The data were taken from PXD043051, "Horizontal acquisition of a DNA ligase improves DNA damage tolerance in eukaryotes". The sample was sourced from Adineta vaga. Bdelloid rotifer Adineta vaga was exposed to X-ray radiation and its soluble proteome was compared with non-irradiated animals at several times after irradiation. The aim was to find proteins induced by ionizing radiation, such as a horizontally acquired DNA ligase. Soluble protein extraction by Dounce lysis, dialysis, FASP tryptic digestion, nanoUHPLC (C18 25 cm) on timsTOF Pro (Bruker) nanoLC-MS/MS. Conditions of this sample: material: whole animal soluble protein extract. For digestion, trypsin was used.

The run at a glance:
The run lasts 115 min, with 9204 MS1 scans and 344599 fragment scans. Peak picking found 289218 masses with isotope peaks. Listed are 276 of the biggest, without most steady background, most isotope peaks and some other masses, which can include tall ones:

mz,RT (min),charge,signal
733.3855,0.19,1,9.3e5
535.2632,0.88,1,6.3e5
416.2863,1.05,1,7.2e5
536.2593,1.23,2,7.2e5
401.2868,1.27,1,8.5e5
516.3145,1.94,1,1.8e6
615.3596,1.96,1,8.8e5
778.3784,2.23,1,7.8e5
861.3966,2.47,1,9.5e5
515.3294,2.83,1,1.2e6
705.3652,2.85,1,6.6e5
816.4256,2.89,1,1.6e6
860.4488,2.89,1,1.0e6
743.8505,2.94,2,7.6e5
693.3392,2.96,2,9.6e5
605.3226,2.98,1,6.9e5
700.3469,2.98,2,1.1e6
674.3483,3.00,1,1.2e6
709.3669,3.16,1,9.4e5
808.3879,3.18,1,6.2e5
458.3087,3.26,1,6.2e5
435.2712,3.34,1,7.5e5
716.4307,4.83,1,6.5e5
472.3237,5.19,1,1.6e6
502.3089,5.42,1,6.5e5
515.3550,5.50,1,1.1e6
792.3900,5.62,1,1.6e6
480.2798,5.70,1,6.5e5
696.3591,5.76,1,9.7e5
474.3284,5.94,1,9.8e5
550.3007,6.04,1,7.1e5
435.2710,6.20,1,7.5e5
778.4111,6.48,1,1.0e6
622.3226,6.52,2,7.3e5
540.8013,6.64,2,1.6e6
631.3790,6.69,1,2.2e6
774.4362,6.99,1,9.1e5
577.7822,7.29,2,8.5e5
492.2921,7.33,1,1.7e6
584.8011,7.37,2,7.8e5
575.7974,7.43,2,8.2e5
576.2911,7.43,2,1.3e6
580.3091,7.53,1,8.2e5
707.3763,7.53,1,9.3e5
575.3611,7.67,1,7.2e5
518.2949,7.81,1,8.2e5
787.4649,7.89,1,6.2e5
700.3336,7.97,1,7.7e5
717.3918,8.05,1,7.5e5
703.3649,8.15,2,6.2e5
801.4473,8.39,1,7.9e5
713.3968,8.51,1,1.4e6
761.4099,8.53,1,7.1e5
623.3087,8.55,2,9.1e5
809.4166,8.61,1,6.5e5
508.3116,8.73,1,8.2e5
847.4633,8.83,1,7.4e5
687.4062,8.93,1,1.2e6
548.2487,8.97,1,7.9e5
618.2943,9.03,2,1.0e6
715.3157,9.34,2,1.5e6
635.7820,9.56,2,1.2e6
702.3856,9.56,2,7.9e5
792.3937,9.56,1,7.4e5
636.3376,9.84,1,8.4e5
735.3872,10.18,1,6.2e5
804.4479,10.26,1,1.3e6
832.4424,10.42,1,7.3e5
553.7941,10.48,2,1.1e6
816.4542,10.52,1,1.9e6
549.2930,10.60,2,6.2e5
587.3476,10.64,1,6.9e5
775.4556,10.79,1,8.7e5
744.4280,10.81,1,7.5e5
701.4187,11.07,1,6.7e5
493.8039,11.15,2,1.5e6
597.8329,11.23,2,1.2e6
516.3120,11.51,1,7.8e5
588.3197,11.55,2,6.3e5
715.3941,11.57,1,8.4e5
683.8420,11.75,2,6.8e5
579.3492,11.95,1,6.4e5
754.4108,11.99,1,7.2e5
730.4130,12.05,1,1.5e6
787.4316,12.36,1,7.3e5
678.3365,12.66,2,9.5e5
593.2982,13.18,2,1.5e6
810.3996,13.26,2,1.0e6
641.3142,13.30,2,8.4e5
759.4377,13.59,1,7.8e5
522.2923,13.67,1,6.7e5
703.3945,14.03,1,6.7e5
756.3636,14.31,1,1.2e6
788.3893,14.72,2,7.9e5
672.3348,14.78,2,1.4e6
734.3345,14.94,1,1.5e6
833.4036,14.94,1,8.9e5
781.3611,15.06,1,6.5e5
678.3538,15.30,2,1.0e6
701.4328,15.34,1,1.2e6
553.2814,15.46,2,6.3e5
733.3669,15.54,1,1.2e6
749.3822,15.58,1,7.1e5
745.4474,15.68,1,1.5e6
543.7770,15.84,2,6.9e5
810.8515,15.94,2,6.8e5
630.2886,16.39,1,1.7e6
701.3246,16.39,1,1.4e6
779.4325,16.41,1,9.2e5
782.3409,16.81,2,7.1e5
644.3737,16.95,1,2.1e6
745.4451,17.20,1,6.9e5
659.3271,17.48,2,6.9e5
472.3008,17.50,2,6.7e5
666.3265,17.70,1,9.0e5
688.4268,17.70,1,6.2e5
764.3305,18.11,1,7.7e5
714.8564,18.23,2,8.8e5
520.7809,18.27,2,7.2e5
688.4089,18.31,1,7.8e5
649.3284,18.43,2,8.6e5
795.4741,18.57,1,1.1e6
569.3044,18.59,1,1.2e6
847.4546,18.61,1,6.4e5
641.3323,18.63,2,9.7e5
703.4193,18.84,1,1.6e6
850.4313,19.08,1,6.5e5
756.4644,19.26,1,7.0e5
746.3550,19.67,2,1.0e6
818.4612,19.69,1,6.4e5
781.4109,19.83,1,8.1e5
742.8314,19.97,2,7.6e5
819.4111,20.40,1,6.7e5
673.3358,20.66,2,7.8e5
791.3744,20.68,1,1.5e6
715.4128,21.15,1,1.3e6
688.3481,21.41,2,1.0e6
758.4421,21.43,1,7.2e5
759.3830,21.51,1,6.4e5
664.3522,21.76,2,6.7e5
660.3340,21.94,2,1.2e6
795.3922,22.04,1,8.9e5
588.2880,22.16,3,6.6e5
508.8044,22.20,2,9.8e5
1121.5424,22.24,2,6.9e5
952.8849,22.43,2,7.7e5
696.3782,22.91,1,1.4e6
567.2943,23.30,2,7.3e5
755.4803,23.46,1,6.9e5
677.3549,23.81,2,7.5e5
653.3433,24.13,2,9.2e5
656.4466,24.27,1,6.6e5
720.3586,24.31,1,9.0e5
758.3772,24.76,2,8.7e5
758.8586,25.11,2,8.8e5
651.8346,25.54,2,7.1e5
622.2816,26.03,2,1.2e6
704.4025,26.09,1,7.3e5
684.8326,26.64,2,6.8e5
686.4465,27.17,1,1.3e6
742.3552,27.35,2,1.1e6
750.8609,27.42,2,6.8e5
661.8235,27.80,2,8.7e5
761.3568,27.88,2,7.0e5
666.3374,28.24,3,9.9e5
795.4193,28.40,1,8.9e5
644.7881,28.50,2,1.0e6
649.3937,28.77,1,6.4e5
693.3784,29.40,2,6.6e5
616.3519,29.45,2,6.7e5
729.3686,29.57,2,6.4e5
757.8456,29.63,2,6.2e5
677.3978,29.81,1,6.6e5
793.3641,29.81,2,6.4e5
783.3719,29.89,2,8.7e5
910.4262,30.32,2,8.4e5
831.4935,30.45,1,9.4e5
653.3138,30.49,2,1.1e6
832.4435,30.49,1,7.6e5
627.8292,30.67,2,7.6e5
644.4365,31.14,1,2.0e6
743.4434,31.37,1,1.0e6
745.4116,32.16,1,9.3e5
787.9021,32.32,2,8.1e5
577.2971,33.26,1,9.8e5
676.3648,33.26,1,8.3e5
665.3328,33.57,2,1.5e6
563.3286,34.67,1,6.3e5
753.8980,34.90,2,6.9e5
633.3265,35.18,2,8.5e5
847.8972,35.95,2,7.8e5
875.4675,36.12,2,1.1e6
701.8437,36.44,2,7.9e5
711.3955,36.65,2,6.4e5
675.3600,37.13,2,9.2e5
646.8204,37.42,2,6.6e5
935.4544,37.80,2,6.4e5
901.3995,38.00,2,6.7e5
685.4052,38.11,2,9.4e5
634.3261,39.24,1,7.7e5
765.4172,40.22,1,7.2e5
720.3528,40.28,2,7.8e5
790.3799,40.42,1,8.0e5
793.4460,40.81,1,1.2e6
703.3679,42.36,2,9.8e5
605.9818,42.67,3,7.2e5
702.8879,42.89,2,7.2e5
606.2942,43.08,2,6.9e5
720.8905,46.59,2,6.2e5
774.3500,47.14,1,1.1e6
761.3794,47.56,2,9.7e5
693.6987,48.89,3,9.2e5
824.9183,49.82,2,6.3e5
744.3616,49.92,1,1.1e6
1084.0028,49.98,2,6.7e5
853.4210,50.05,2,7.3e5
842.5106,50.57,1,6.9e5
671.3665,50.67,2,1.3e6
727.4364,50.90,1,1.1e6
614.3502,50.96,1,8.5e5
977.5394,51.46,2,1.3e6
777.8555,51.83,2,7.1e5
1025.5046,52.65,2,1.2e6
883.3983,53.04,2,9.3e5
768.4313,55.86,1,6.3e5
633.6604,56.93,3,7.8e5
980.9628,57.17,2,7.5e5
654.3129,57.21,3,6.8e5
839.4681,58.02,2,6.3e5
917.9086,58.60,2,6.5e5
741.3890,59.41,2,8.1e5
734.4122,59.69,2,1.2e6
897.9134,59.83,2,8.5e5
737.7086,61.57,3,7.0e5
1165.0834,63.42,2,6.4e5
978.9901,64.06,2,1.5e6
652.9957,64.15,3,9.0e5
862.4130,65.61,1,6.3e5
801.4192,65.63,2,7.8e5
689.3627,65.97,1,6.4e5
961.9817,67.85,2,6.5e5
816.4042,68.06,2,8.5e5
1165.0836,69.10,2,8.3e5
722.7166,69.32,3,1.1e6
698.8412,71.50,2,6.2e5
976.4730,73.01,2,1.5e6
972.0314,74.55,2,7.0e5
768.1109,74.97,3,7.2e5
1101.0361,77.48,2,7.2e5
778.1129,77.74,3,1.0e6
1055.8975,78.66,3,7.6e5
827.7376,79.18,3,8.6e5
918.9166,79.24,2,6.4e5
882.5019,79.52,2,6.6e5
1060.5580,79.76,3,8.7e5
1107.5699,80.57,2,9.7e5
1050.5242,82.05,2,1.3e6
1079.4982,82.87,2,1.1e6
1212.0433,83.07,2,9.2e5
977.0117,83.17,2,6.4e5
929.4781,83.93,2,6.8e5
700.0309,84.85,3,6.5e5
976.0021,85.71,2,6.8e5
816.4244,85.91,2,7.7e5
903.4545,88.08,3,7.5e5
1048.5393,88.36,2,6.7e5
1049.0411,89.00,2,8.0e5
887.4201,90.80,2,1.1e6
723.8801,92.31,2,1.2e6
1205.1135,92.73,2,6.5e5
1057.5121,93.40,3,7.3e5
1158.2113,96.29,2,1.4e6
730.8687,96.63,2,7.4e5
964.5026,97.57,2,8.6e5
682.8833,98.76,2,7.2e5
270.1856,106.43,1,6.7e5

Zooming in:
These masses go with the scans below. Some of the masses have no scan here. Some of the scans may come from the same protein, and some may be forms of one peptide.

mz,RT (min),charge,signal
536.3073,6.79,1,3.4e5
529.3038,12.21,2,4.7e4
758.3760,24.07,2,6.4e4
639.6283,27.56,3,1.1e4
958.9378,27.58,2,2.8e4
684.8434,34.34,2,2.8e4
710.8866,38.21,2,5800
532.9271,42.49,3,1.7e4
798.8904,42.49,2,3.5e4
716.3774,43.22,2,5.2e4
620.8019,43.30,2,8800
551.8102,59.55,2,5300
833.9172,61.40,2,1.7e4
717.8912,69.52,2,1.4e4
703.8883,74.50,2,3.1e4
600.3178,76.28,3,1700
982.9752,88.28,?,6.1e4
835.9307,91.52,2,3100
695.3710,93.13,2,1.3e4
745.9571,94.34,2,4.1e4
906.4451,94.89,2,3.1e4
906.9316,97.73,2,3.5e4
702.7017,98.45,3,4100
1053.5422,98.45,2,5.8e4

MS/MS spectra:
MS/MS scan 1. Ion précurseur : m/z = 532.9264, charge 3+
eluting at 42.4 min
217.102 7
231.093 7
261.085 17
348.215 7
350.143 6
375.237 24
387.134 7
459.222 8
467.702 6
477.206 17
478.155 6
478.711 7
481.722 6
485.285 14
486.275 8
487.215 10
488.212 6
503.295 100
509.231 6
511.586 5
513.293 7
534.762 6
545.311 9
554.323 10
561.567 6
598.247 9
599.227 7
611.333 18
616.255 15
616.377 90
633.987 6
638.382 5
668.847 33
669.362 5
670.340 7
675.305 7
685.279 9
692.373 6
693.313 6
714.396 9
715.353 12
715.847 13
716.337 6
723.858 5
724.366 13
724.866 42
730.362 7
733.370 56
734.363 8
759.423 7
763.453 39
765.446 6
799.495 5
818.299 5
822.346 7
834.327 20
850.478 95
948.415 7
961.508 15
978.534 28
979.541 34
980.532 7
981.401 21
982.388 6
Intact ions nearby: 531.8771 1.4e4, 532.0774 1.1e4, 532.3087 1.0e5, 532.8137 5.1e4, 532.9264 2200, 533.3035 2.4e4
Annotated peaks: 375.237 -> y3 +SIR | 503.295 -> y4 +Q | 616.377 -> y5 +L | 763.453 -> y6 +F | 611.333 -> y10^2 | 668.847 -> y11^2 +D | 733.370 -> y12^2 +E | 834.327 -> b7 | 981.401 -> b8 +F | 485.285 -> y4-H2O | 486.275 -> y4-NH3 | 545.311 -> y9-NH3^2 | 724.366 -> y12-H2O^2 | 724.866 -> y12-NH3^2 | 459.222 -> internal DK[Carbamidomethyl]SA
Rank 1: MEDDK[Carbamidomethyl]SAFLQSIR - very low
Protein: Eukaryotic translation initiation factor 3 subunit A (EDS130_LOCUS12163, A0A814CT57, Adineta ricciae), if the peptide is right

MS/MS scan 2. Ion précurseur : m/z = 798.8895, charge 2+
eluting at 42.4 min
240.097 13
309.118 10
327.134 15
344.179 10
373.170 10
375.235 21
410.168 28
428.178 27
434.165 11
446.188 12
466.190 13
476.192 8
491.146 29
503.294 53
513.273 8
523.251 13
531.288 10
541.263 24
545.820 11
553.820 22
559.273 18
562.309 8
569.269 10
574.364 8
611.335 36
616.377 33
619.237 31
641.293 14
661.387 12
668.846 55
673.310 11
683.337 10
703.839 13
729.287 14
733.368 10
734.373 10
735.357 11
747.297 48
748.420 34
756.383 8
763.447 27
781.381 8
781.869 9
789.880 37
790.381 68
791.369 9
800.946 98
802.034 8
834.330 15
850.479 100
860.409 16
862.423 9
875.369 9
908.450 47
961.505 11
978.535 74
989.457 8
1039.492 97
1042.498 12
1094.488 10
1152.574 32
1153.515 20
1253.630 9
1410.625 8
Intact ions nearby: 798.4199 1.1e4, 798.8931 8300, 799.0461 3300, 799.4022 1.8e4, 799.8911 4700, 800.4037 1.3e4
Annotated peaks: -
Rank 1: unassigned

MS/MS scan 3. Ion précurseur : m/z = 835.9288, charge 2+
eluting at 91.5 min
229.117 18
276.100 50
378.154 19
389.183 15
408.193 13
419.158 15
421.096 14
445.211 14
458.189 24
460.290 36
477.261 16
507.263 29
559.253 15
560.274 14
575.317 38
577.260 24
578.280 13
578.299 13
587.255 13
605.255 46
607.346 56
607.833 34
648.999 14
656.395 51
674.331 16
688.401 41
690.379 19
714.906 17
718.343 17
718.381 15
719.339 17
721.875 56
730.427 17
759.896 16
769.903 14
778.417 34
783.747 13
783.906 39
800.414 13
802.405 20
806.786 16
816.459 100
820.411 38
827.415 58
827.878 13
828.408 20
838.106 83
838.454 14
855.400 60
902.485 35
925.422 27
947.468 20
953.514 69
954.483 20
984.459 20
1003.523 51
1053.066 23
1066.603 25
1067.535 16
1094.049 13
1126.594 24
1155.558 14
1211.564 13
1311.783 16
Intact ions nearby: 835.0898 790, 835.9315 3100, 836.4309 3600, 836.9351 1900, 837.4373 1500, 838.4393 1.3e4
Annotated peaks: 460.290 -> y4 | 575.317 -> y5 +D | 688.401 -> y6 +L | 816.459 -> y7 +Q | 953.514 -> y8 +H | 477.261 -> y8^2 | 1066.603 -> y9 +L | 607.346 -> y10^2 +F | 721.875 -> y12^2 +ND | 778.417 -> y13^2 +I | 229.117 -> b2 +DI | 458.189 -> b4 +ND | 605.255 -> b5 +F | 718.343 -> b6 +L | 855.400 -> b7 +H | 1211.564 -> b10 +QLD | 769.903 -> y13-NH3^2 | 587.255 -> b5-H2O | 577.260 -> a5 | 827.415 -> p-NH3^2
Rank 1: DINDFLHQLDATLR - high
Protein: non-specific serine/threonine protein kinase (IZO911_LOCUS11136, A0A813Y802, Adineta steineri)

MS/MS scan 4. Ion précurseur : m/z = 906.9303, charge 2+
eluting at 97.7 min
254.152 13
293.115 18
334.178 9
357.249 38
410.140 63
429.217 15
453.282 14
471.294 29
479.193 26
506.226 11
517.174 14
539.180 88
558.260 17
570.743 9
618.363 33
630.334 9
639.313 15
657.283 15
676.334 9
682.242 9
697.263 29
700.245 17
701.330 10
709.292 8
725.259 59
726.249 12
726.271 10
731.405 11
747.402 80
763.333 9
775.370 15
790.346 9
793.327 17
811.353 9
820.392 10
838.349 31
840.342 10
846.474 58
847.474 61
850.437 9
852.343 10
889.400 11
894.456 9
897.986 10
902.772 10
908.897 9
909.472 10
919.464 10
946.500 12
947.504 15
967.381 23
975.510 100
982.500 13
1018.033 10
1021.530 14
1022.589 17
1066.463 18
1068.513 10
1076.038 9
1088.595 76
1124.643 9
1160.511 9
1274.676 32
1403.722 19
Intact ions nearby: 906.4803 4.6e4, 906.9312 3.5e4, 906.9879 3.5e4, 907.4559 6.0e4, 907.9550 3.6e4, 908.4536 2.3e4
Annotated peaks: 357.249 -> y3 +PLK | 471.294 -> y4 +N | 618.363 -> y5 +F | 747.402 -> y6 +E | 846.474 -> y7 +V | 975.510 -> y8 +E | 1088.595 -> y9 +L | 1274.676 -> y10 +W | 1403.722 -> y11 +E | 410.140 -> b3 +N[Deamidated]MY | 539.180 -> b4 +E | 725.259 -> b5 +W | 838.349 -> b6 +L | 967.381 -> b7 +E | 1066.463 -> b8 +V | 453.282 -> y4-H2O | 775.370 -> y12-NH3^2 | 697.263 -> a5 | 293.115 -> internal YE | 479.193 -> internal YEW | 847.474 -> y7 13C
Rank 1: N[Deamidated]MYEWLEVEFNPLK - high
Protein: Eukaryotic translation initiation factor 3 subunit A (EDS130_LOCUS12163, A0A814CT57, Adineta ricciae)

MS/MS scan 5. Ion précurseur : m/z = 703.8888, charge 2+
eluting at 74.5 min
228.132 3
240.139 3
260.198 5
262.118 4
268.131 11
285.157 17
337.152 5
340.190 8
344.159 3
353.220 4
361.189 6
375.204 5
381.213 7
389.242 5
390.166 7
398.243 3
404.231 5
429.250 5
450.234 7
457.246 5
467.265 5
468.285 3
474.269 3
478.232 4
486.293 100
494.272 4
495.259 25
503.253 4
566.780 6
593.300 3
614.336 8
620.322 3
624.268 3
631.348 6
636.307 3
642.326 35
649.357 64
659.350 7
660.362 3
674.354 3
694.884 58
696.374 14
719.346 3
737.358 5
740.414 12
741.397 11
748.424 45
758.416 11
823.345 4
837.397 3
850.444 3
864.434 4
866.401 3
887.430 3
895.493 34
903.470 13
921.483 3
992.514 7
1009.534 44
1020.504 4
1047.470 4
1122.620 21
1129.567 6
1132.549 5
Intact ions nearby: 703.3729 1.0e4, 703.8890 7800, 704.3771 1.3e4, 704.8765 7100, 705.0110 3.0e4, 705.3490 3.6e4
Annotated peaks: 260.198 -> y2 +LK | 389.242 -> y3 +E | 486.293 -> y4 +P | 649.357 -> y5 +Y | 748.424 -> y6 +V | 895.493 -> y7 +F | 1009.534 -> y8 +N | 1122.620 -> y9 +L | 285.157 -> b3 +QGV | 398.243 -> b4 +L | 659.350 -> b6 +NF | 758.416 -> b7 +V | 921.483 -> b8 +Y | 468.285 -> y4-H2O | 631.348 -> y5-H2O | 992.514 -> y8-NH3 | 268.131 -> b3-NH3 | 381.213 -> b4-NH3 | 494.272 -> b5-H2O | 495.259 -> b5-NH3 | 642.326 -> b6-NH3 | 740.414 -> b7-H2O | 741.397 -> b7-NH3 | 903.470 -> b8-H2O | 1129.567 -> b10-H2O | 694.884 -> p-H2O^2 | 228.132 -> internal LN | 262.118 -> internal NF | 340.190 -> internal PEL | 361.189 -> internal NFV | 375.204 -> internal LNF | 390.166 -> internal YPE | 474.269 -> internal VLNF | 503.253 -> internal YPEL
Rank 1: QGVLNFVYPELK - high
Protein: Eukaryotic translation initiation factor 3 subunit A (EDS130_LOCUS12163, A0A814CT57, Adineta ricciae)

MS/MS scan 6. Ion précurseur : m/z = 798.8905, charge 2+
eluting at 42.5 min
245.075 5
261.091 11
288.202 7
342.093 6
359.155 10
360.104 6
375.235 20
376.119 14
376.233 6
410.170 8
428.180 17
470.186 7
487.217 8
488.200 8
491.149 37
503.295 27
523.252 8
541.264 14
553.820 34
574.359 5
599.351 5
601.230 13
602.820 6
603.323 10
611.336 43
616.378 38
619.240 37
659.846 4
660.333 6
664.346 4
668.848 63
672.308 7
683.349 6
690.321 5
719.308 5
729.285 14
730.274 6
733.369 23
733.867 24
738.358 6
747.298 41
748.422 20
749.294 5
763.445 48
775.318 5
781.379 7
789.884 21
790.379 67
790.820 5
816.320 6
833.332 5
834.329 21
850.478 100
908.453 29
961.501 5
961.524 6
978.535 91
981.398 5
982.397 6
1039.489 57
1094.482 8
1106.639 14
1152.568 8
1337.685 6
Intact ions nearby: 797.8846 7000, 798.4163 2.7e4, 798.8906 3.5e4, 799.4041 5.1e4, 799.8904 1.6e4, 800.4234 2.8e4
Annotated peaks: -
Rank 1: unassigned

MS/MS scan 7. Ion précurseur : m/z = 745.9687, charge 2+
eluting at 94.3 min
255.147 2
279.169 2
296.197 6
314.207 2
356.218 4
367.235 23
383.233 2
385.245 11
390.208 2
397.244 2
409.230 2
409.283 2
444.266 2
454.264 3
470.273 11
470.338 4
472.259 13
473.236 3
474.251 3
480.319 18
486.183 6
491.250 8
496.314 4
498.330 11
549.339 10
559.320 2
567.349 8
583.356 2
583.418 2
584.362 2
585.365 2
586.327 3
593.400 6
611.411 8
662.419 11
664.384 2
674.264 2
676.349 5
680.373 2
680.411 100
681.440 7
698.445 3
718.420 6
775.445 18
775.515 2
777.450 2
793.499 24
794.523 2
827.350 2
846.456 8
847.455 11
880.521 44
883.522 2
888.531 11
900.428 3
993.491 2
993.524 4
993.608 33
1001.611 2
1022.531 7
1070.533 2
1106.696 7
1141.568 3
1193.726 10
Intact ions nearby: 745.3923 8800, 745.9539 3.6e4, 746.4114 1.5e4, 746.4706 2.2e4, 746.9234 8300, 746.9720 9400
Annotated peaks: 470.273 -> y4 | 583.356 -> y5 +L | 680.411 -> y6 +P | 793.499 -> y7 +I | 880.521 -> y8 +S | 993.608 -> y9 +L | 1106.696 -> y10 +I | 1193.726 -> y11 +S | 385.245 -> b4 | 498.330 -> b5 +I | 611.411 -> b6 +L | 698.445 -> b7 +S | 255.147 -> y2-NH3 | 367.235 -> b4-H2O | 480.319 -> b5-H2O | 593.400 -> b6-H2O | 470.338 -> a5 | 583.418 -> a6 | 296.197 -> internal LLS-H2O | 314.207 -> internal LLS
Rank 1: ALLSILSIPLPTPR - high
Protein: Eukaryotic translation initiation factor 3 subunit A (EDS130_LOCUS12163, A0A814CT57, Adineta ricciae)
Probable co-eluting peptide: IITSPTDGDIGAVFGLGFPPMK, 3+, precursor 745.06. Ions: 472.259 -> y4 | 676.349 -> y6 | 846.456 -> y8 | 900.428 -> b9 | 993.524 -> y9 | 1070.533 -> b11 | 1141.568 -> b12

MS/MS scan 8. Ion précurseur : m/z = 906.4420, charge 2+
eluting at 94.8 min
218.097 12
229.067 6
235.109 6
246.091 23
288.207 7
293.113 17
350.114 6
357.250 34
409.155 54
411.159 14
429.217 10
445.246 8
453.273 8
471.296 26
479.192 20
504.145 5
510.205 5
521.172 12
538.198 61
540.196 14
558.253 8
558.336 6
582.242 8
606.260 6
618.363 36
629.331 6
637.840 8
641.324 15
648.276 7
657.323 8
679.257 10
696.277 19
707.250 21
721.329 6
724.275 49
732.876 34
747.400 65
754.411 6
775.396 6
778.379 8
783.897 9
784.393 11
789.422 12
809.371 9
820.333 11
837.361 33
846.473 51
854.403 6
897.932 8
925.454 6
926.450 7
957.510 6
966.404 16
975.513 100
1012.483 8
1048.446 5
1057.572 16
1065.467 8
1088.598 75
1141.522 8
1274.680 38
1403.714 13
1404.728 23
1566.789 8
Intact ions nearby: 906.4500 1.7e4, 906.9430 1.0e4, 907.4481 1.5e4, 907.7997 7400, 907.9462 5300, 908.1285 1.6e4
Against scan 4, the neutral mass is about 0.98 Da lighter. Recurring here: scan 4's y4, y5, y6, y7, y8, y9, y10 and y11. Moved by the same mass: scan 4's b3 to 409.155, b4 to 538.198, b5 to 724.275, b6 to 837.361, b7 to 966.404.
Annotated peaks: 357.250 -> y3 +PLK | 471.296 -> y4 +N | 618.363 -> y5 +F | 747.400 -> y6 +E | 846.473 -> y7 +V | 975.513 -> y8 +E | 1088.598 -> y9 +L | 1274.680 -> y10 +W | 637.840 -> y10^2 | 1403.714 -> y11 +E | 1566.789 -> y12 +Y | 783.897 -> y12^2 | 246.091 -> b2 +NM | 409.155 -> b3 +Y | 538.198 -> b4 +E | 724.275 -> b5 +W | 837.361 -> b6 +L | 966.404 -> b7 +E | 1065.467 -> b8 +V | 957.510 -> y8-H2O | 629.331 -> y10-NH3^2 | 229.067 -> b2-NH3 | 521.172 -> b4-NH3 | 707.250 -> b5-NH3 | 820.333 -> b6-NH3 | 1048.446 -> b8-NH3 | 218.097 -> a2 | 510.205 -> a4 | 696.277 -> a5 | 809.371 -> a6 | 897.932 -> p-NH3^2 | 293.113 -> internal YE | 429.217 -> internal EWL | 479.192 -> internal YEW | 558.253 -> internal EWLE | 784.393 -> y12^2 13C | 1404.728 -> y11 13C
Rank 1: NMYEWLEVEFNPLK - high
Protein: Eukaryotic translation initiation factor 3 subunit A (EDS130_LOCUS12163, A0A814CT57, Adineta ricciae)

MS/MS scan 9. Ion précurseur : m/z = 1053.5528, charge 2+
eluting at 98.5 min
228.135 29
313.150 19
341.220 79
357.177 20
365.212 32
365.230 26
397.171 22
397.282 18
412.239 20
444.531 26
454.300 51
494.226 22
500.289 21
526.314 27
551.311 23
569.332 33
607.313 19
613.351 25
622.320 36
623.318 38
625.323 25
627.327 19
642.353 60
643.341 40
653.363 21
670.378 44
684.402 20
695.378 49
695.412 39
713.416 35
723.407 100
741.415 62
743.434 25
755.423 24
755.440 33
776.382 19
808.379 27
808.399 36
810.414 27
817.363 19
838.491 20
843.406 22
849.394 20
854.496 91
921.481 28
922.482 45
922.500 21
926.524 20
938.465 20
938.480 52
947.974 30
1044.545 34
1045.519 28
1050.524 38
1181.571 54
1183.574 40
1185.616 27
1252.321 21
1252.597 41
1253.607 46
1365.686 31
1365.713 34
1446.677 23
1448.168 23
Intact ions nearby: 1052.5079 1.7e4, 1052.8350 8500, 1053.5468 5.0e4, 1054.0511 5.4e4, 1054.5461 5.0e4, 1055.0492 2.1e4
Annotated peaks: 622.320 -> y5 | 808.399 -> y6 +W | 921.481 -> y7 +L | 1050.524 -> y8 +E | 1181.571 -> y9 +M | 1252.597 -> y10 +A | 1365.686 -> y11 +I | 341.220 -> b3 +LVQ | 454.300 -> b4 +L | 569.332 -> b5 +D | 670.378 -> b6 +T | 741.415 -> b7 +A | 854.496 -> b8 +I | 1185.616 -> b11 +AME | 938.465 -> y16-H2O^2 | 551.311 -> b5-H2O | 723.407 -> b7-H2O | 713.416 -> a7 | 1044.545 -> p-H2O^2 | 228.135 -> internal VQ | 357.177 -> internal QLD | 1253.607 -> y10 13C
Rank 1: LVQLDTAIAMELWQEAFK - high
Protein: Eukaryotic translation initiation factor 3 subunit A (EDS130_LOCUS12163, A0A814CT57, Adineta ricciae)

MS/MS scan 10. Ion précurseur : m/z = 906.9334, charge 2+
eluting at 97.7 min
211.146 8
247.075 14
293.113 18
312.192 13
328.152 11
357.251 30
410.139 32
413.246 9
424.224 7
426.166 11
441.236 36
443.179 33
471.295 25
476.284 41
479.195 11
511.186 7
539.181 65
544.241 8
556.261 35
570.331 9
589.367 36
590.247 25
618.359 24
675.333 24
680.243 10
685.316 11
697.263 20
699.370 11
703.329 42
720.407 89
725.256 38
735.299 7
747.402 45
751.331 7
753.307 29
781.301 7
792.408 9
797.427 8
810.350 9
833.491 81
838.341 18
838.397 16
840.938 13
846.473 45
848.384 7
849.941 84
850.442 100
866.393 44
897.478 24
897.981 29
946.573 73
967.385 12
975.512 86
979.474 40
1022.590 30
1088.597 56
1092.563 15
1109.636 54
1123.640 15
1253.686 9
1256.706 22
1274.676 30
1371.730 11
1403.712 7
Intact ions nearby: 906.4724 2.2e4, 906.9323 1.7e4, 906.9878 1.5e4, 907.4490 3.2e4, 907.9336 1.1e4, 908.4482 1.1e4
The same precursor as scan 4 and at about the same time. Recurring here: that scan's y4, y5, y6, y7, y8, y9, y10 and y11.
Annotated peaks: 357.251 -> y3 +PLK | 471.295 -> y4 +N | 618.359 -> y5 +F | 747.402 -> y6 +E | 846.473 -> y7 +V | 975.512 -> y8 +E | 1088.597 -> y9 +L | 1274.676 -> y10 +W | 1403.712 -> y11 +E | 247.075 -> b2 +N[Deamidated]M | 410.139 -> b3 +Y | 539.181 -> b4 +E | 725.256 -> b5 +W | 838.341 -> b6 +L | 967.385 -> b7 +E | 511.186 -> a4 | 697.263 -> a5 | 810.350 -> a6 | 479.195 -> internal YEW
Rank 1: N[Deamidated]MYEWLEVEFNPLK - high
Protein: Eukaryotic translation initiation factor 3 subunit A (EDS130_LOCUS12163, A0A814CT57, Adineta ricciae)

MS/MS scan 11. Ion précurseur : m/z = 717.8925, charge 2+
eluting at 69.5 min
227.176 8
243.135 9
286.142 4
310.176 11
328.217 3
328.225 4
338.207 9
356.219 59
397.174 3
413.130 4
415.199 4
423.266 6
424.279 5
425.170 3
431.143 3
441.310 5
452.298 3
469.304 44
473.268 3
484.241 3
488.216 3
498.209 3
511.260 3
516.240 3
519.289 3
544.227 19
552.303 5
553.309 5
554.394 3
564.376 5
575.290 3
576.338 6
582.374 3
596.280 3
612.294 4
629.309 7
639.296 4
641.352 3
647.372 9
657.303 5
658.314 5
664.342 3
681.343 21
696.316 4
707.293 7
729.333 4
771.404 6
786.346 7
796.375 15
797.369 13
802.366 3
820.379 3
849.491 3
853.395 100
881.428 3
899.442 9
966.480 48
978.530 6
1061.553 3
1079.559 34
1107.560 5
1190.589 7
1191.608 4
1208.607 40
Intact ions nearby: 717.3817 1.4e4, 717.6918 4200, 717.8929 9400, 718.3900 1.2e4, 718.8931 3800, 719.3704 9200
Annotated peaks: 310.176 -> y2 +YK | 423.266 -> y3 +L | 552.303 -> y4 +E | 681.343 -> y5 +E | 796.375 -> y6 +D | 853.395 -> y7 +G | 966.480 -> y8 +I | 1079.559 -> y9 +L | 1208.607 -> y10 +E | 227.176 -> b2 +II | 356.219 -> b3 +E | 469.304 -> b4 +L | 1061.553 -> y9-H2O | 1190.589 -> y10-H2O | 338.207 -> b3-H2O | 564.376 -> b5-H2O | 328.225 -> a3 | 441.310 -> a4 | 243.135 -> internal IE | 286.142 -> internal IGD | 431.143 -> internal GDEE
Rank 1: IIELIGDEELYK - high
Protein: Eukaryotic translation initiation factor 3 subunit A (EDS130_LOCUS12163, A0A814CT57, Adineta ricciae)

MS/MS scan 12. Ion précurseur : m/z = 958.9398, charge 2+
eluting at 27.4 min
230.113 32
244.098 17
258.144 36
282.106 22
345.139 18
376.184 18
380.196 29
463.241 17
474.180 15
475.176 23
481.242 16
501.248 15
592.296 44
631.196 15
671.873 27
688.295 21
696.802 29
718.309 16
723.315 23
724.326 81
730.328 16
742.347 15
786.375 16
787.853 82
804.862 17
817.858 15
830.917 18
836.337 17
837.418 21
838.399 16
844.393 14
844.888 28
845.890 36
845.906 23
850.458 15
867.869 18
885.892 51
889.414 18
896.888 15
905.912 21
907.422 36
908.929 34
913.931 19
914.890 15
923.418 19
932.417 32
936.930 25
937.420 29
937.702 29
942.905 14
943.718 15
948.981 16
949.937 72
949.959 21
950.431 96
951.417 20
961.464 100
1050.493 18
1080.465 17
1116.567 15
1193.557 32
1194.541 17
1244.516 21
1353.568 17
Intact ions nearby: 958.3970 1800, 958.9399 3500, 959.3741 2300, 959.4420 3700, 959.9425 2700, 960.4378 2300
Annotated peaks: 592.296 -> y5 | 951.417 -> y8 +TEE | 1080.465 -> y9 +E | 1193.557 -> y10 +L | 730.328 -> y12^2 +EH | 787.853 -> y13^2 +D | 844.393 -> y14^2 +I | 230.113 -> b2 +TQ | 724.326 -> b6 | 837.418 -> b7 +L | 885.892 -> b15^2 | 258.144 -> y2-H2O | 1050.493 -> b9-NH3 | 949.937 -> p-H2O^2 | 950.431 -> p-NH3^2 | 345.139 -> internal TNE | 380.196 -> internal EHL | 481.242 -> internal HLET | 844.888 -> y14^2 13C
Rank 1: TQIDEHLETEETTNEK - high
Protein: Eukaryotic translation initiation factor 3 subunit A (EDS130_LOCUS12163, A0A814CT57, Adineta ricciae)

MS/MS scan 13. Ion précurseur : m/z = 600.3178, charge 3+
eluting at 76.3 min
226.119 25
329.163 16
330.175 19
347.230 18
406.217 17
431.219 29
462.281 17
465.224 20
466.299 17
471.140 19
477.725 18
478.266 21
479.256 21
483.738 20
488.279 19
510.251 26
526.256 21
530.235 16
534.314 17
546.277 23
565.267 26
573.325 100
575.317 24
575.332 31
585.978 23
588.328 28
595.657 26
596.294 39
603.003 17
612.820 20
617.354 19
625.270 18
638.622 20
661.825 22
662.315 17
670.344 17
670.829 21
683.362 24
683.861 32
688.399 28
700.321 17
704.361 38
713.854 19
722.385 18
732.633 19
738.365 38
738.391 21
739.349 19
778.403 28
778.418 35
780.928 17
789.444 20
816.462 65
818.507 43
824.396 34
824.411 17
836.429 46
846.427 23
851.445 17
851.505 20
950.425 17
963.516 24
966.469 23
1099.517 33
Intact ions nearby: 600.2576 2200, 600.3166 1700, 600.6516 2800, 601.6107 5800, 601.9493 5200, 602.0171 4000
Compared with scan 3, the neutral mass is about 128.09 Da heavier. Shared peaks include that scan's y5, y6, y7 and y13^2. Shifted by that mass: scan 3's b6 to 846.427 (b7 here).
Annotated peaks: 575.317 -> y5 | 688.399 -> y6 +L | 816.462 -> y7 +Q | 778.418 -> y13^2 | 846.427 -> b7 | 612.820 -> b10^2 +HQL | 670.344 -> b11^2 +D | 226.119 -> b2-H2O | 966.469 -> b8-NH3 | 483.738 -> b8-NH3^2 | 661.825 -> b11-NH3^2
Rank 1: KDINDFLHQLDATLR - low
Protein: non-specific serine/threonine protein kinase (IZO911_LOCUS11136, A0A813Y802, Adineta steineri), if the peptide is right

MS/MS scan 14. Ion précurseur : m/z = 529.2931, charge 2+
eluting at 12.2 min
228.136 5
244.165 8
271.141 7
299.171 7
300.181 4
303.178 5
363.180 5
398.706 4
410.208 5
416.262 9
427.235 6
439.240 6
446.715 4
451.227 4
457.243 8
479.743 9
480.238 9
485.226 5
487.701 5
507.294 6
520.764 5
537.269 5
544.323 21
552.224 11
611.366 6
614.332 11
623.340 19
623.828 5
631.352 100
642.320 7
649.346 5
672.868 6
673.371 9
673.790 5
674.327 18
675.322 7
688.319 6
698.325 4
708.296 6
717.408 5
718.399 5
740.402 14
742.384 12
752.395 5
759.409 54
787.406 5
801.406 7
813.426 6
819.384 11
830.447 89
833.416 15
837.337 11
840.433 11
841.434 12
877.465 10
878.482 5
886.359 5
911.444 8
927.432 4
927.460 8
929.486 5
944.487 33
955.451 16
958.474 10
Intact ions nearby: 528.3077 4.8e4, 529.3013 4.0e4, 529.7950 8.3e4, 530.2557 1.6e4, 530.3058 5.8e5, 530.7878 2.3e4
Annotated peaks: 303.178 -> y2 +QR | 416.262 -> y3 +I | 544.323 -> y4 +Q | 631.352 -> y5 +S | 759.409 -> y6 +Q | 830.447 -> y7 +A | 944.487 -> y8 +N | 228.136 -> b2 +LN | 299.171 -> b3 +A | 427.235 -> b4 +Q | 642.320 -> b6 +SQ | 614.332 -> y5-NH3 | 742.384 -> y6-NH3 | 813.426 -> y7-NH3 | 927.460 -> y8-NH3 | 410.208 -> b4-NH3 | 457.243 -> internal QSQI
Rank 1: LNAQSQIQR - high
Protein: Eukaryotic translation initiation factor 3 subunit A (EDS130_LOCUS12163, A0A814CT57, Adineta ricciae)

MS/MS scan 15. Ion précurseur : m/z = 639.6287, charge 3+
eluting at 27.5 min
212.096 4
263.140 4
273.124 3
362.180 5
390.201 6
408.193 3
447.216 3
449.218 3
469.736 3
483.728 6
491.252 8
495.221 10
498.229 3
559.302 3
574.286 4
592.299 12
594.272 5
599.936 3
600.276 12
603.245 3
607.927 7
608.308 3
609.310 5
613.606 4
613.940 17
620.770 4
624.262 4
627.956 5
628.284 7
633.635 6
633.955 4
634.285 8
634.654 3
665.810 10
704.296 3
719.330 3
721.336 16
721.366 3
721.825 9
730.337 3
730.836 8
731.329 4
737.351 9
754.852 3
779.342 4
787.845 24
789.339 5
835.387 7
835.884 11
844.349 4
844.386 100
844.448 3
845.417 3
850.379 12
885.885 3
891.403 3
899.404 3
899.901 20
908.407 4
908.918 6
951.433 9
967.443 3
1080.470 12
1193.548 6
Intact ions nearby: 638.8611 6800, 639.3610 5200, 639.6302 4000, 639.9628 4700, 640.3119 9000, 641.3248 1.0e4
The same neutral mass as scan 12, at another charge and at about the same time. The peaks in common include scan 12's b15^2, y5, y8, y9, y10, y12^2, y13^2 and y14^2.
Annotated peaks: 390.201 -> y3 +NEK | 491.252 -> y4 +T | 592.299 -> y5 +T | 721.336 -> y6 +E | 850.379 -> y7 +E | 951.433 -> y8 +T | 1080.470 -> y9 +E | 1193.548 -> y10 +L | 665.810 -> y11^2 +H | 730.337 -> y12^2 +E | 787.845 -> y13^2 +D | 844.386 -> y14^2 +I | 908.407 -> y15^2 +Q | 483.728 -> b8^2 | 885.885 -> b15^2 | 574.286 -> y5-H2O | 721.825 -> y12-NH3^2 | 779.342 -> y13-NH3^2 | 835.387 -> y14-H2O^2 | 835.884 -> y14-NH3^2 | 899.404 -> y15-H2O^2 | 899.901 -> y15-NH3^2 | 633.635 -> p-H2O^3 | 633.955 -> p-NH3^3 | 495.221 -> internal IDEH | 634.285 -> p-NH3^3 13C
Rank 1: TQIDEHLETEETTNEK - high
Protein: Eukaryotic translation initiation factor 3 subunit A (EDS130_LOCUS12163, A0A814CT57, Adineta ricciae)

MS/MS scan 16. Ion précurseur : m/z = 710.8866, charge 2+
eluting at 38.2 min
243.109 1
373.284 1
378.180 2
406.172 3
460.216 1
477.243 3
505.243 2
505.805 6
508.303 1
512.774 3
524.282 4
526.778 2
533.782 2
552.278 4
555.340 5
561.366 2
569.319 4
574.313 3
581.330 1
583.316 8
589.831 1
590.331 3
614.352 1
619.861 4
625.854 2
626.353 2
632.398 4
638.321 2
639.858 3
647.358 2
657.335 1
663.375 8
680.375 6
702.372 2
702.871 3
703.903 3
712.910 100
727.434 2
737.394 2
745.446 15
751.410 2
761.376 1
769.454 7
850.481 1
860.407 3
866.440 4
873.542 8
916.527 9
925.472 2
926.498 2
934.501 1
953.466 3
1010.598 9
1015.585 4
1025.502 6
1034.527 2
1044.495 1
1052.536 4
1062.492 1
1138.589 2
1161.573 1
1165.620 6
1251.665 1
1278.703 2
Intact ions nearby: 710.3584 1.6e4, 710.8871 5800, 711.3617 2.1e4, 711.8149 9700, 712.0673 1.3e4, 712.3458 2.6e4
Annotated peaks: 561.366 -> y5 | 632.398 -> y6 +A | 769.454 -> y7 +H | 916.527 -> y8 +F | 1015.585 -> y9 +V | 508.303 -> y9^2 | 589.831 -> y10^2 +Y | 243.109 -> b3 +AGN | 406.172 -> b4 +Y | 505.243 -> b5 +V | 860.407 -> b8 +FHA | 1062.492 -> b10 +TT | 1161.573 -> b11 +V | 1044.495 -> b10-H2O | 378.180 -> a4 | 477.243 -> a5 | 702.372 -> p-NH3^2 | 702.871 -> p-NH3^2 13C
Rank 1: AGNYVFHATTVLK - fairly high
Protein: Eukaryotic translation initiation factor 3 subunit A (EDS130_LOCUS12163, A0A814CT57, Adineta ricciae)
Probable co-eluting peptide: AVLIGDEVHVAGNK, 2+, precursor 711.39. Ions: 934.501 -> b9 | 1025.502 -> y10 | 1138.589 -> y11 | 1251.665 -> y12

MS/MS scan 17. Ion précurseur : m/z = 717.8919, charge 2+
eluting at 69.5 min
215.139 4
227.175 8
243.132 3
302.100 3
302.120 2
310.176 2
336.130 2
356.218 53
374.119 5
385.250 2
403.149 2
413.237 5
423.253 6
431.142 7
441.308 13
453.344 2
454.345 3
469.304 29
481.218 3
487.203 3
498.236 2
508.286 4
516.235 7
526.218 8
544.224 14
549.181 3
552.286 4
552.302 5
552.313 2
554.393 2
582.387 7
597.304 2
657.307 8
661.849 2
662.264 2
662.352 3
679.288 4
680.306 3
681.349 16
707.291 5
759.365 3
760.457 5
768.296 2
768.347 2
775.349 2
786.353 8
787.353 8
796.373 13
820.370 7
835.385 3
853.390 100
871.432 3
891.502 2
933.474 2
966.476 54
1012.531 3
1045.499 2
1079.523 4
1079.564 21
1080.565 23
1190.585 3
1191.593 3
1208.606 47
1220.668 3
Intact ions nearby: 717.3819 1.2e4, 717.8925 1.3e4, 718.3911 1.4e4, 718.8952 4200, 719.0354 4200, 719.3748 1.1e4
The same precursor as scan 11 and at about the same time. The peaks in common include that scan's y2, y4, y5, y6, y7, y8, y9 and y10.
Annotated peaks: 310.176 -> y2 +YK | 552.302 -> y4 +EL | 681.349 -> y5 +E | 796.373 -> y6 +D | 853.390 -> y7 +G | 966.476 -> y8 +I | 1079.564 -> y9 +L | 1208.606 -> y10 +E | 227.175 -> b2 +II | 356.218 -> b3 +E | 469.304 -> b4 +L | 582.387 -> b5 +I | 1012.531 -> b9 | 835.385 -> y7-H2O | 1190.585 -> y10-H2O | 1191.593 -> y10-NH3 | 441.308 -> a4 | 554.393 -> a5 | 215.139 -> internal IE-CO | 243.132 -> internal IE | 302.100 -> internal GDE | 374.119 -> internal DEE | 413.237 -> internal ELIG | 431.142 -> internal GDEE | 487.203 -> internal DEEL | 1080.565 -> y9 13C
Rank 1: IIELIGDEELYK - high
Protein: Eukaryotic translation initiation factor 3 subunit A (EDS130_LOCUS12163, A0A814CT57, Adineta ricciae)

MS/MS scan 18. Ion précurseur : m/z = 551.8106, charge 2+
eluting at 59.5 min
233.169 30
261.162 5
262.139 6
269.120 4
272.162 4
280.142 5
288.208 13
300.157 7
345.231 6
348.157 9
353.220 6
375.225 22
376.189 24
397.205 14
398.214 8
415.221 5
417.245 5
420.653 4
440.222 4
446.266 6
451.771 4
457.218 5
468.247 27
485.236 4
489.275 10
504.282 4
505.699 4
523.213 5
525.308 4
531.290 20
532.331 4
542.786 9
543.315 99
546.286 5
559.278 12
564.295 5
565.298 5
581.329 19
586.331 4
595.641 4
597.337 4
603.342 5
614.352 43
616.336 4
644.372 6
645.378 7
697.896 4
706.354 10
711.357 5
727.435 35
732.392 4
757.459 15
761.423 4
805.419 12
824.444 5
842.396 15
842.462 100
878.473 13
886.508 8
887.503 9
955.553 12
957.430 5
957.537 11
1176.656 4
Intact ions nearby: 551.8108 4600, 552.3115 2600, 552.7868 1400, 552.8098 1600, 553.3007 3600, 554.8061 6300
Annotated peaks: 262.139 -> y2 +DK | 375.225 -> y3 +I | 446.266 -> y4 +A | 543.315 -> y5 +P | 272.162 -> y5^2 | 614.352 -> y6 +A | 727.435 -> y7 +L | 842.462 -> y8 +D | 955.553 -> y9 +I | 261.162 -> b2 +FI | 376.189 -> b3 +D | 489.275 -> b4 +L | 525.308 -> y5-H2O | 824.444 -> y8-H2O | 233.169 -> a2 | 300.157 -> internal DLA | 353.220 -> internal LAPA
Rank 1: FIDLAPAIDK - high
Protein: Eukaryotic translation initiation factor 3 subunit A (EDS130_LOCUS12163, A0A814CT57, Adineta ricciae)

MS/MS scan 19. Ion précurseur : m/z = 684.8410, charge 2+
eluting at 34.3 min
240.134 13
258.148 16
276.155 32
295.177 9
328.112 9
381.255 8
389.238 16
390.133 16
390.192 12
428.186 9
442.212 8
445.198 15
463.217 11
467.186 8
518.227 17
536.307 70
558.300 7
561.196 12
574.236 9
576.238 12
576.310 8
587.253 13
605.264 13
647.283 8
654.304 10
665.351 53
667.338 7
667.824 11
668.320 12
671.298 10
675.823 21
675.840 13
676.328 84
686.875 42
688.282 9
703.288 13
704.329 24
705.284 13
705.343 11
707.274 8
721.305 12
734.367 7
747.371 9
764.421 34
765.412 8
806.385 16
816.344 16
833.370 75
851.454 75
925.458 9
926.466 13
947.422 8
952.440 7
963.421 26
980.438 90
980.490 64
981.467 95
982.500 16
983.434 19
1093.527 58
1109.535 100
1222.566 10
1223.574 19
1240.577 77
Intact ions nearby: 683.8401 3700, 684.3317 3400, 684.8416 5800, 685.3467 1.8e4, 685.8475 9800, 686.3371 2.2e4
Annotated peaks: 276.155 -> y2 +EK | 389.238 -> y3 +I | 536.307 -> y4 +F | 764.421 -> y6 +ID | 851.454 -> y7 +S | 980.490 -> y8 +E | 1109.535 -> y9 +E | 1240.577 -> y10 +M | 518.227 -> b4 | 605.264 -> b5 +S | 833.370 -> b7 +ID | 980.438 -> b8 +F | 1093.527 -> b9 +I | 1222.566 -> b10 +E | 587.253 -> b5-H2O | 816.344 -> b7-NH3 | 963.421 -> b8-NH3 | 952.440 -> a8 | 675.840 -> p-H2O^2 | 676.328 -> p-NH3^2 | 390.133 -> internal MEE | 463.217 -> internal SIDF
Rank 1: KMEESIDFIEK - high
Protein: Eukaryotic translation initiation factor 3 subunit A (EDS130_LOCUS12163, A0A814CT57, Adineta ricciae)

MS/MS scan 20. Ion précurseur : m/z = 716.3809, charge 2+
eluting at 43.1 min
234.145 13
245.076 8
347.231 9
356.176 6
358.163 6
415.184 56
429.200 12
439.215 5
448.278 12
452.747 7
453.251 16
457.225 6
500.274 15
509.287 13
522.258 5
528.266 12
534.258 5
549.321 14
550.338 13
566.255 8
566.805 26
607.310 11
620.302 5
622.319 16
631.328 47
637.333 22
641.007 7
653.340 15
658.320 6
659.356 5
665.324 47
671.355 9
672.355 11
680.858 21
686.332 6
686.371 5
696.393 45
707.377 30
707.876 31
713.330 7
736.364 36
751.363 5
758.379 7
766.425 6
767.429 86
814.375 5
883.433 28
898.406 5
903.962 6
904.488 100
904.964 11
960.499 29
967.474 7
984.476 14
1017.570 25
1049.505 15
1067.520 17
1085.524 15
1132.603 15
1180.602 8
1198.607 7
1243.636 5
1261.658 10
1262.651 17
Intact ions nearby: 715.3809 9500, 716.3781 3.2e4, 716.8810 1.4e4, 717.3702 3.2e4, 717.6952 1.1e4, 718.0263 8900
Annotated peaks: 234.145 -> y2 +SK | 347.231 -> y3 +I | 448.278 -> y4 +T | 549.321 -> y5 +T | 696.393 -> y6 +F | 767.429 -> y7 +A | 904.488 -> y8 +H | 452.747 -> y8^2 | 1017.570 -> y9 +I | 509.287 -> y9^2 | 1132.603 -> y10 +D | 566.805 -> y10^2 | 1261.658 -> y11 +E | 631.328 -> y11^2 | 680.858 -> y12^2 +V | 415.184 -> b4 | 528.266 -> b5 +I | 665.324 -> b6 +H | 736.364 -> b7 +A | 883.433 -> b8 +F | 984.476 -> b9 +T | 1085.524 -> b10 +T | 1198.607 -> b11 +I | 1243.636 -> y11-H2O | 622.319 -> y11-H2O^2 | 672.355 -> y12-NH3^2 | 1067.520 -> b10-H2O | 534.258 -> b10-H2O^2 | 1180.602 -> b11-H2O | 500.274 -> a5 | 637.333 -> a6 | 707.377 -> p-H2O^2 | 707.876 -> p-NH3^2 | 245.076 -> internal ED | 358.163 -> internal EDI
Rank 1: AVEDIHAFTTISK - high
Protein: Eukaryotic translation initiation factor 3 subunit A (EDS130_LOCUS12163, A0A814CT57, Adineta ricciae)

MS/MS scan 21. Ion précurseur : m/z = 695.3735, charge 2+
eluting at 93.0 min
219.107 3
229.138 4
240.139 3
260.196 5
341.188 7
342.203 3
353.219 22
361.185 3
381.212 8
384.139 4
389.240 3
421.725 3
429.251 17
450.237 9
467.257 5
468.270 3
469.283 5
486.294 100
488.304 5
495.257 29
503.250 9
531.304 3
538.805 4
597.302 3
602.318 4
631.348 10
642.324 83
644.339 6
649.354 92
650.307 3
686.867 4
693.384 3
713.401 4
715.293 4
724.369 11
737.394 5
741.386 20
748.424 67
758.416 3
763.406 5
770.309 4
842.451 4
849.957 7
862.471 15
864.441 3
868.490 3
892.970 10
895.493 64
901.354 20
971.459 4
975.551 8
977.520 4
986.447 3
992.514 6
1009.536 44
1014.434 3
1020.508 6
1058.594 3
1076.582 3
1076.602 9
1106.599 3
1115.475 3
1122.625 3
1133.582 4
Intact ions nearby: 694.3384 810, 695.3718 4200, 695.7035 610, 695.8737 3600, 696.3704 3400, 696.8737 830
Compared with scan 5, the neutral mass is about 17.03 Da lighter. The peaks in common include scan 5's y2, y3, y4, y5, y6, y7, y8 and y9. Moved by the same mass: that scan's b4 to 381.212, b6 to 642.324, b7 to 741.386.
Annotated peaks: 260.196 -> y2 +LK | 389.240 -> y3 +E | 486.294 -> y4 +P | 649.354 -> y5 +Y | 748.424 -> y6 +V | 895.493 -> y7 +F | 1009.536 -> y8 +N | 1122.625 -> y9 +L | 381.212 -> b4 | 495.257 -> b5 +N | 642.324 -> b6 +F | 741.386 -> b7 +V | 631.348 -> y5-H2O | 992.514 -> y8-NH3 | 724.369 -> b7-NH3 | 353.219 -> a4 | 713.401 -> a7 | 686.867 -> p-NH3^2 | 361.185 -> internal NFV | 503.250 -> internal YPEL
Rank 1: [Gln->pyro-Glu]-QGVLNFVYPELK - high
Protein: Eukaryotic translation initiation factor 3 subunit A (EDS130_LOCUS12163, A0A814CT57, Adineta ricciae)

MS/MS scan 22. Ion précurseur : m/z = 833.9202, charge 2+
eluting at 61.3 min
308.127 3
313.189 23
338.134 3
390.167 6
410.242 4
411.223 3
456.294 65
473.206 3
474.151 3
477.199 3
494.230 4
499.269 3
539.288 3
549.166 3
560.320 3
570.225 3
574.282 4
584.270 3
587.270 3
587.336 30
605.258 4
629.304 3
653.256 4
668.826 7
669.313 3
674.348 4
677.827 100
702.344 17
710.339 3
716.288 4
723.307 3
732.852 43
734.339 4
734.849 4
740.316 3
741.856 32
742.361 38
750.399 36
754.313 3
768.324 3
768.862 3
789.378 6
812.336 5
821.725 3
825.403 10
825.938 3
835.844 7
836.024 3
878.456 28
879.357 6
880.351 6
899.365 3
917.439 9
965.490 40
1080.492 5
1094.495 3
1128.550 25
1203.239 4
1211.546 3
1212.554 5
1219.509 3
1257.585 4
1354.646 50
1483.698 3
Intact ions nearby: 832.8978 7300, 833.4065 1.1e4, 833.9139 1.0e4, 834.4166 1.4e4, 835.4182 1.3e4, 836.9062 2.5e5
Annotated peaks: 456.294 -> y4 | 587.336 -> y5 +M | 750.399 -> y6 +Y | 878.456 -> y7 +Q | 965.490 -> y8 +S | 1128.550 -> y9 +Y | 1257.585 -> y10 +E | 629.304 -> y10^2 | 1354.646 -> y11 +P | 677.827 -> y11^2 | 741.856 -> y12^2 +Q | 313.189 -> b3 +LAQ | 410.242 -> b4 +P | 539.288 -> b5 +E | 702.344 -> b6 +Y | 789.378 -> b7 +S | 917.439 -> b8 +Q | 1080.492 -> b9 +Y | 1211.546 -> b10 +M | 668.826 -> y11-H2O^2 | 669.313 -> y11-NH3^2 | 732.852 -> y12-H2O^2 | 768.862 -> y13-NH3^2 | 674.348 -> a6 | 825.403 -> p-NH3^2 | 390.167 -> internal PEY | 477.199 -> internal PEYS | 605.258 -> internal PEYSQ | 768.324 -> internal PEYSQY | 742.361 -> y12^2 13C | 1212.554 -> b10 13C
Rank 1: LAQPEYSQYMPALR - high
Protein: Eukaryotic translation initiation factor 3 subunit A (EDS130_LOCUS12163, A0A814CT57, Adineta ricciae)

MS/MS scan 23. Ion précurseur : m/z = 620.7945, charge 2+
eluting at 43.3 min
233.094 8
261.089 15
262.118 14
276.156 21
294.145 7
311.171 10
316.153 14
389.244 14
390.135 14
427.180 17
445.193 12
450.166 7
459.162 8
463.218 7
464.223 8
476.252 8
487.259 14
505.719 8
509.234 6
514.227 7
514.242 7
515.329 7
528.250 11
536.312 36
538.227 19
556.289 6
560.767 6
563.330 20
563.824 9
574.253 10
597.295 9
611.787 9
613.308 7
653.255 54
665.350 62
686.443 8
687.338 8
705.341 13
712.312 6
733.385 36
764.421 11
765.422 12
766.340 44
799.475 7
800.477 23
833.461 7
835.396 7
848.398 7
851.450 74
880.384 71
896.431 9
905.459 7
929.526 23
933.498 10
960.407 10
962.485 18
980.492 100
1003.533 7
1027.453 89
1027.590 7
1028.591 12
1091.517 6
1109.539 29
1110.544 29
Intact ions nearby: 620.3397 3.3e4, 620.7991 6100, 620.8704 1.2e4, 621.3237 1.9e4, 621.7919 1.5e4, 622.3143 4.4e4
Compared with scan 19, the neutral mass is about 128.09 Da lighter. Recurring here: scan 19's y2, y3, y4, y6, y7, y8 and y9. Moved by the same mass: that scan's b4 to 390.135 (b3 here).
Annotated peaks: 276.156 -> y2 +EK | 389.244 -> y3 +I | 536.312 -> y4 +F | 764.421 -> y6 +ID | 851.450 -> y7 +S | 980.492 -> y8 +E | 1109.539 -> y9 +E | 261.089 -> b2 +ME | 390.135 -> b3 +E | 962.485 -> y8-H2O | 1091.517 -> y9-H2O | 459.162 -> b4-H2O | 233.094 -> a2 | 611.787 -> p-H2O^2 | 316.153 -> internal SID | 445.193 -> internal ESID | 463.218 -> internal SIDF | 1110.544 -> y9 13C
Rank 1: MEESIDFIEK - high
Protein: Eukaryotic translation initiation factor 3 subunit A (EDS130_LOCUS12163, A0A814CT57, Adineta ricciae)
Probable co-eluting peptide: TLFNIDC[Carbamidomethyl]SSGK, 2+, precursor 621.30. Ions: 476.252 -> b4 | 538.227 -> y5 | 653.255 -> y6 | 766.340 -> y7 | 880.384 -> y8 | 1027.453 -> y9

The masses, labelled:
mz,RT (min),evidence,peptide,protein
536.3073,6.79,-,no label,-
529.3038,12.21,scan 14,LNAQSQIQR,Eukaryotic translation initiation factor 3 subunit A (A0A814CT57)
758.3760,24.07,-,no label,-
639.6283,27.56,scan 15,TQIDEHLETEETTNEK,Eukaryotic translation initiation factor 3 subunit A (A0A814CT57)
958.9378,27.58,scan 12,TQIDEHLETEETTNEK,Eukaryotic translation initiation factor 3 subunit A (A0A814CT57)
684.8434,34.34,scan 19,KMEESIDFIEK,Eukaryotic translation initiation factor 3 subunit A (A0A814CT57)
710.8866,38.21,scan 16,AGNYVFHATTVLK,Eukaryotic translation initiation factor 3 subunit A (A0A814CT57)
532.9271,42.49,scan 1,MEDDK[Carbamidomethyl]SAFLQSIR (only a guess),"Eukaryotic translation initiation factor 3 subunit A (A0A814CT57), if the peptide is right"
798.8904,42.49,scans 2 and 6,no label,-
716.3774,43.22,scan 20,AVEDIHAFTTISK,Eukaryotic translation initiation factor 3 subunit A (A0A814CT57)
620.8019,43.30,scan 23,MEESIDFIEK,Eukaryotic translation initiation factor 3 subunit A (A0A814CT57)
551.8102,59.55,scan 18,FIDLAPAIDK,Eukaryotic translation initiation factor 3 subunit A (A0A814CT57)
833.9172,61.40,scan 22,LAQPEYSQYMPALR,Eukaryotic translation initiation factor 3 subunit A (A0A814CT57)
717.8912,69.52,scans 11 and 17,IIELIGDEELYK,Eukaryotic translation initiation factor 3 subunit A (A0A814CT57)
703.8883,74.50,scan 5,QGVLNFVYPELK,Eukaryotic translation initiation factor 3 subunit A (A0A814CT57)
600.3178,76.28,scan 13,KDINDFLHQLDATLR (uncertain),"non-specific serine/threonine protein kinase (A0A813Y802), if the peptide is right"
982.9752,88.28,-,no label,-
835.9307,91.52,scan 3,DINDFLHQLDATLR,non-specific serine/threonine protein kinase (A0A813Y802)
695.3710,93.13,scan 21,[Gln->pyro-Glu]-QGVLNFVYPELK,Eukaryotic translation initiation factor 3 subunit A (A0A814CT57)
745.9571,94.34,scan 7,ALLSILSIPLPTPR,Eukaryotic translation initiation factor 3 subunit A (A0A814CT57)
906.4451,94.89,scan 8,NMYEWLEVEFNPLK,Eukaryotic translation initiation factor 3 subunit A (A0A814CT57)
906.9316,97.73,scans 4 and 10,N[Deamidated]MYEWLEVEFNPLK,Eukaryotic translation initiation factor 3 subunit A (A0A814CT57)
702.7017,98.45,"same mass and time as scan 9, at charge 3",LVQLDTAIAMELWQEAFK,Eukaryotic translation initiation factor 3 subunit A (A0A814CT57)
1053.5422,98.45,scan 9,LVQLDTAIAMELWQEAFK,Eukaryotic translation initiation factor 3 subunit A (A0A814CT57)

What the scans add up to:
- Scans 4, 5, 7, 8, 9, 10, 11, 12, 14, 15, 16, 17, 18, 19, 20, 21, 22 and 23: 13 peptides of Eukaryotic translation initiation factor 3 subunit A (EDS130_LOCUS12163, A0A814CT57, Adineta ricciae). These scans cover residues 232-262, 284-296, 320-349, 375-400, 404-428, 451-460, 653-664 and 830-838 of its 1070 residues. Scan 1 may belong here too.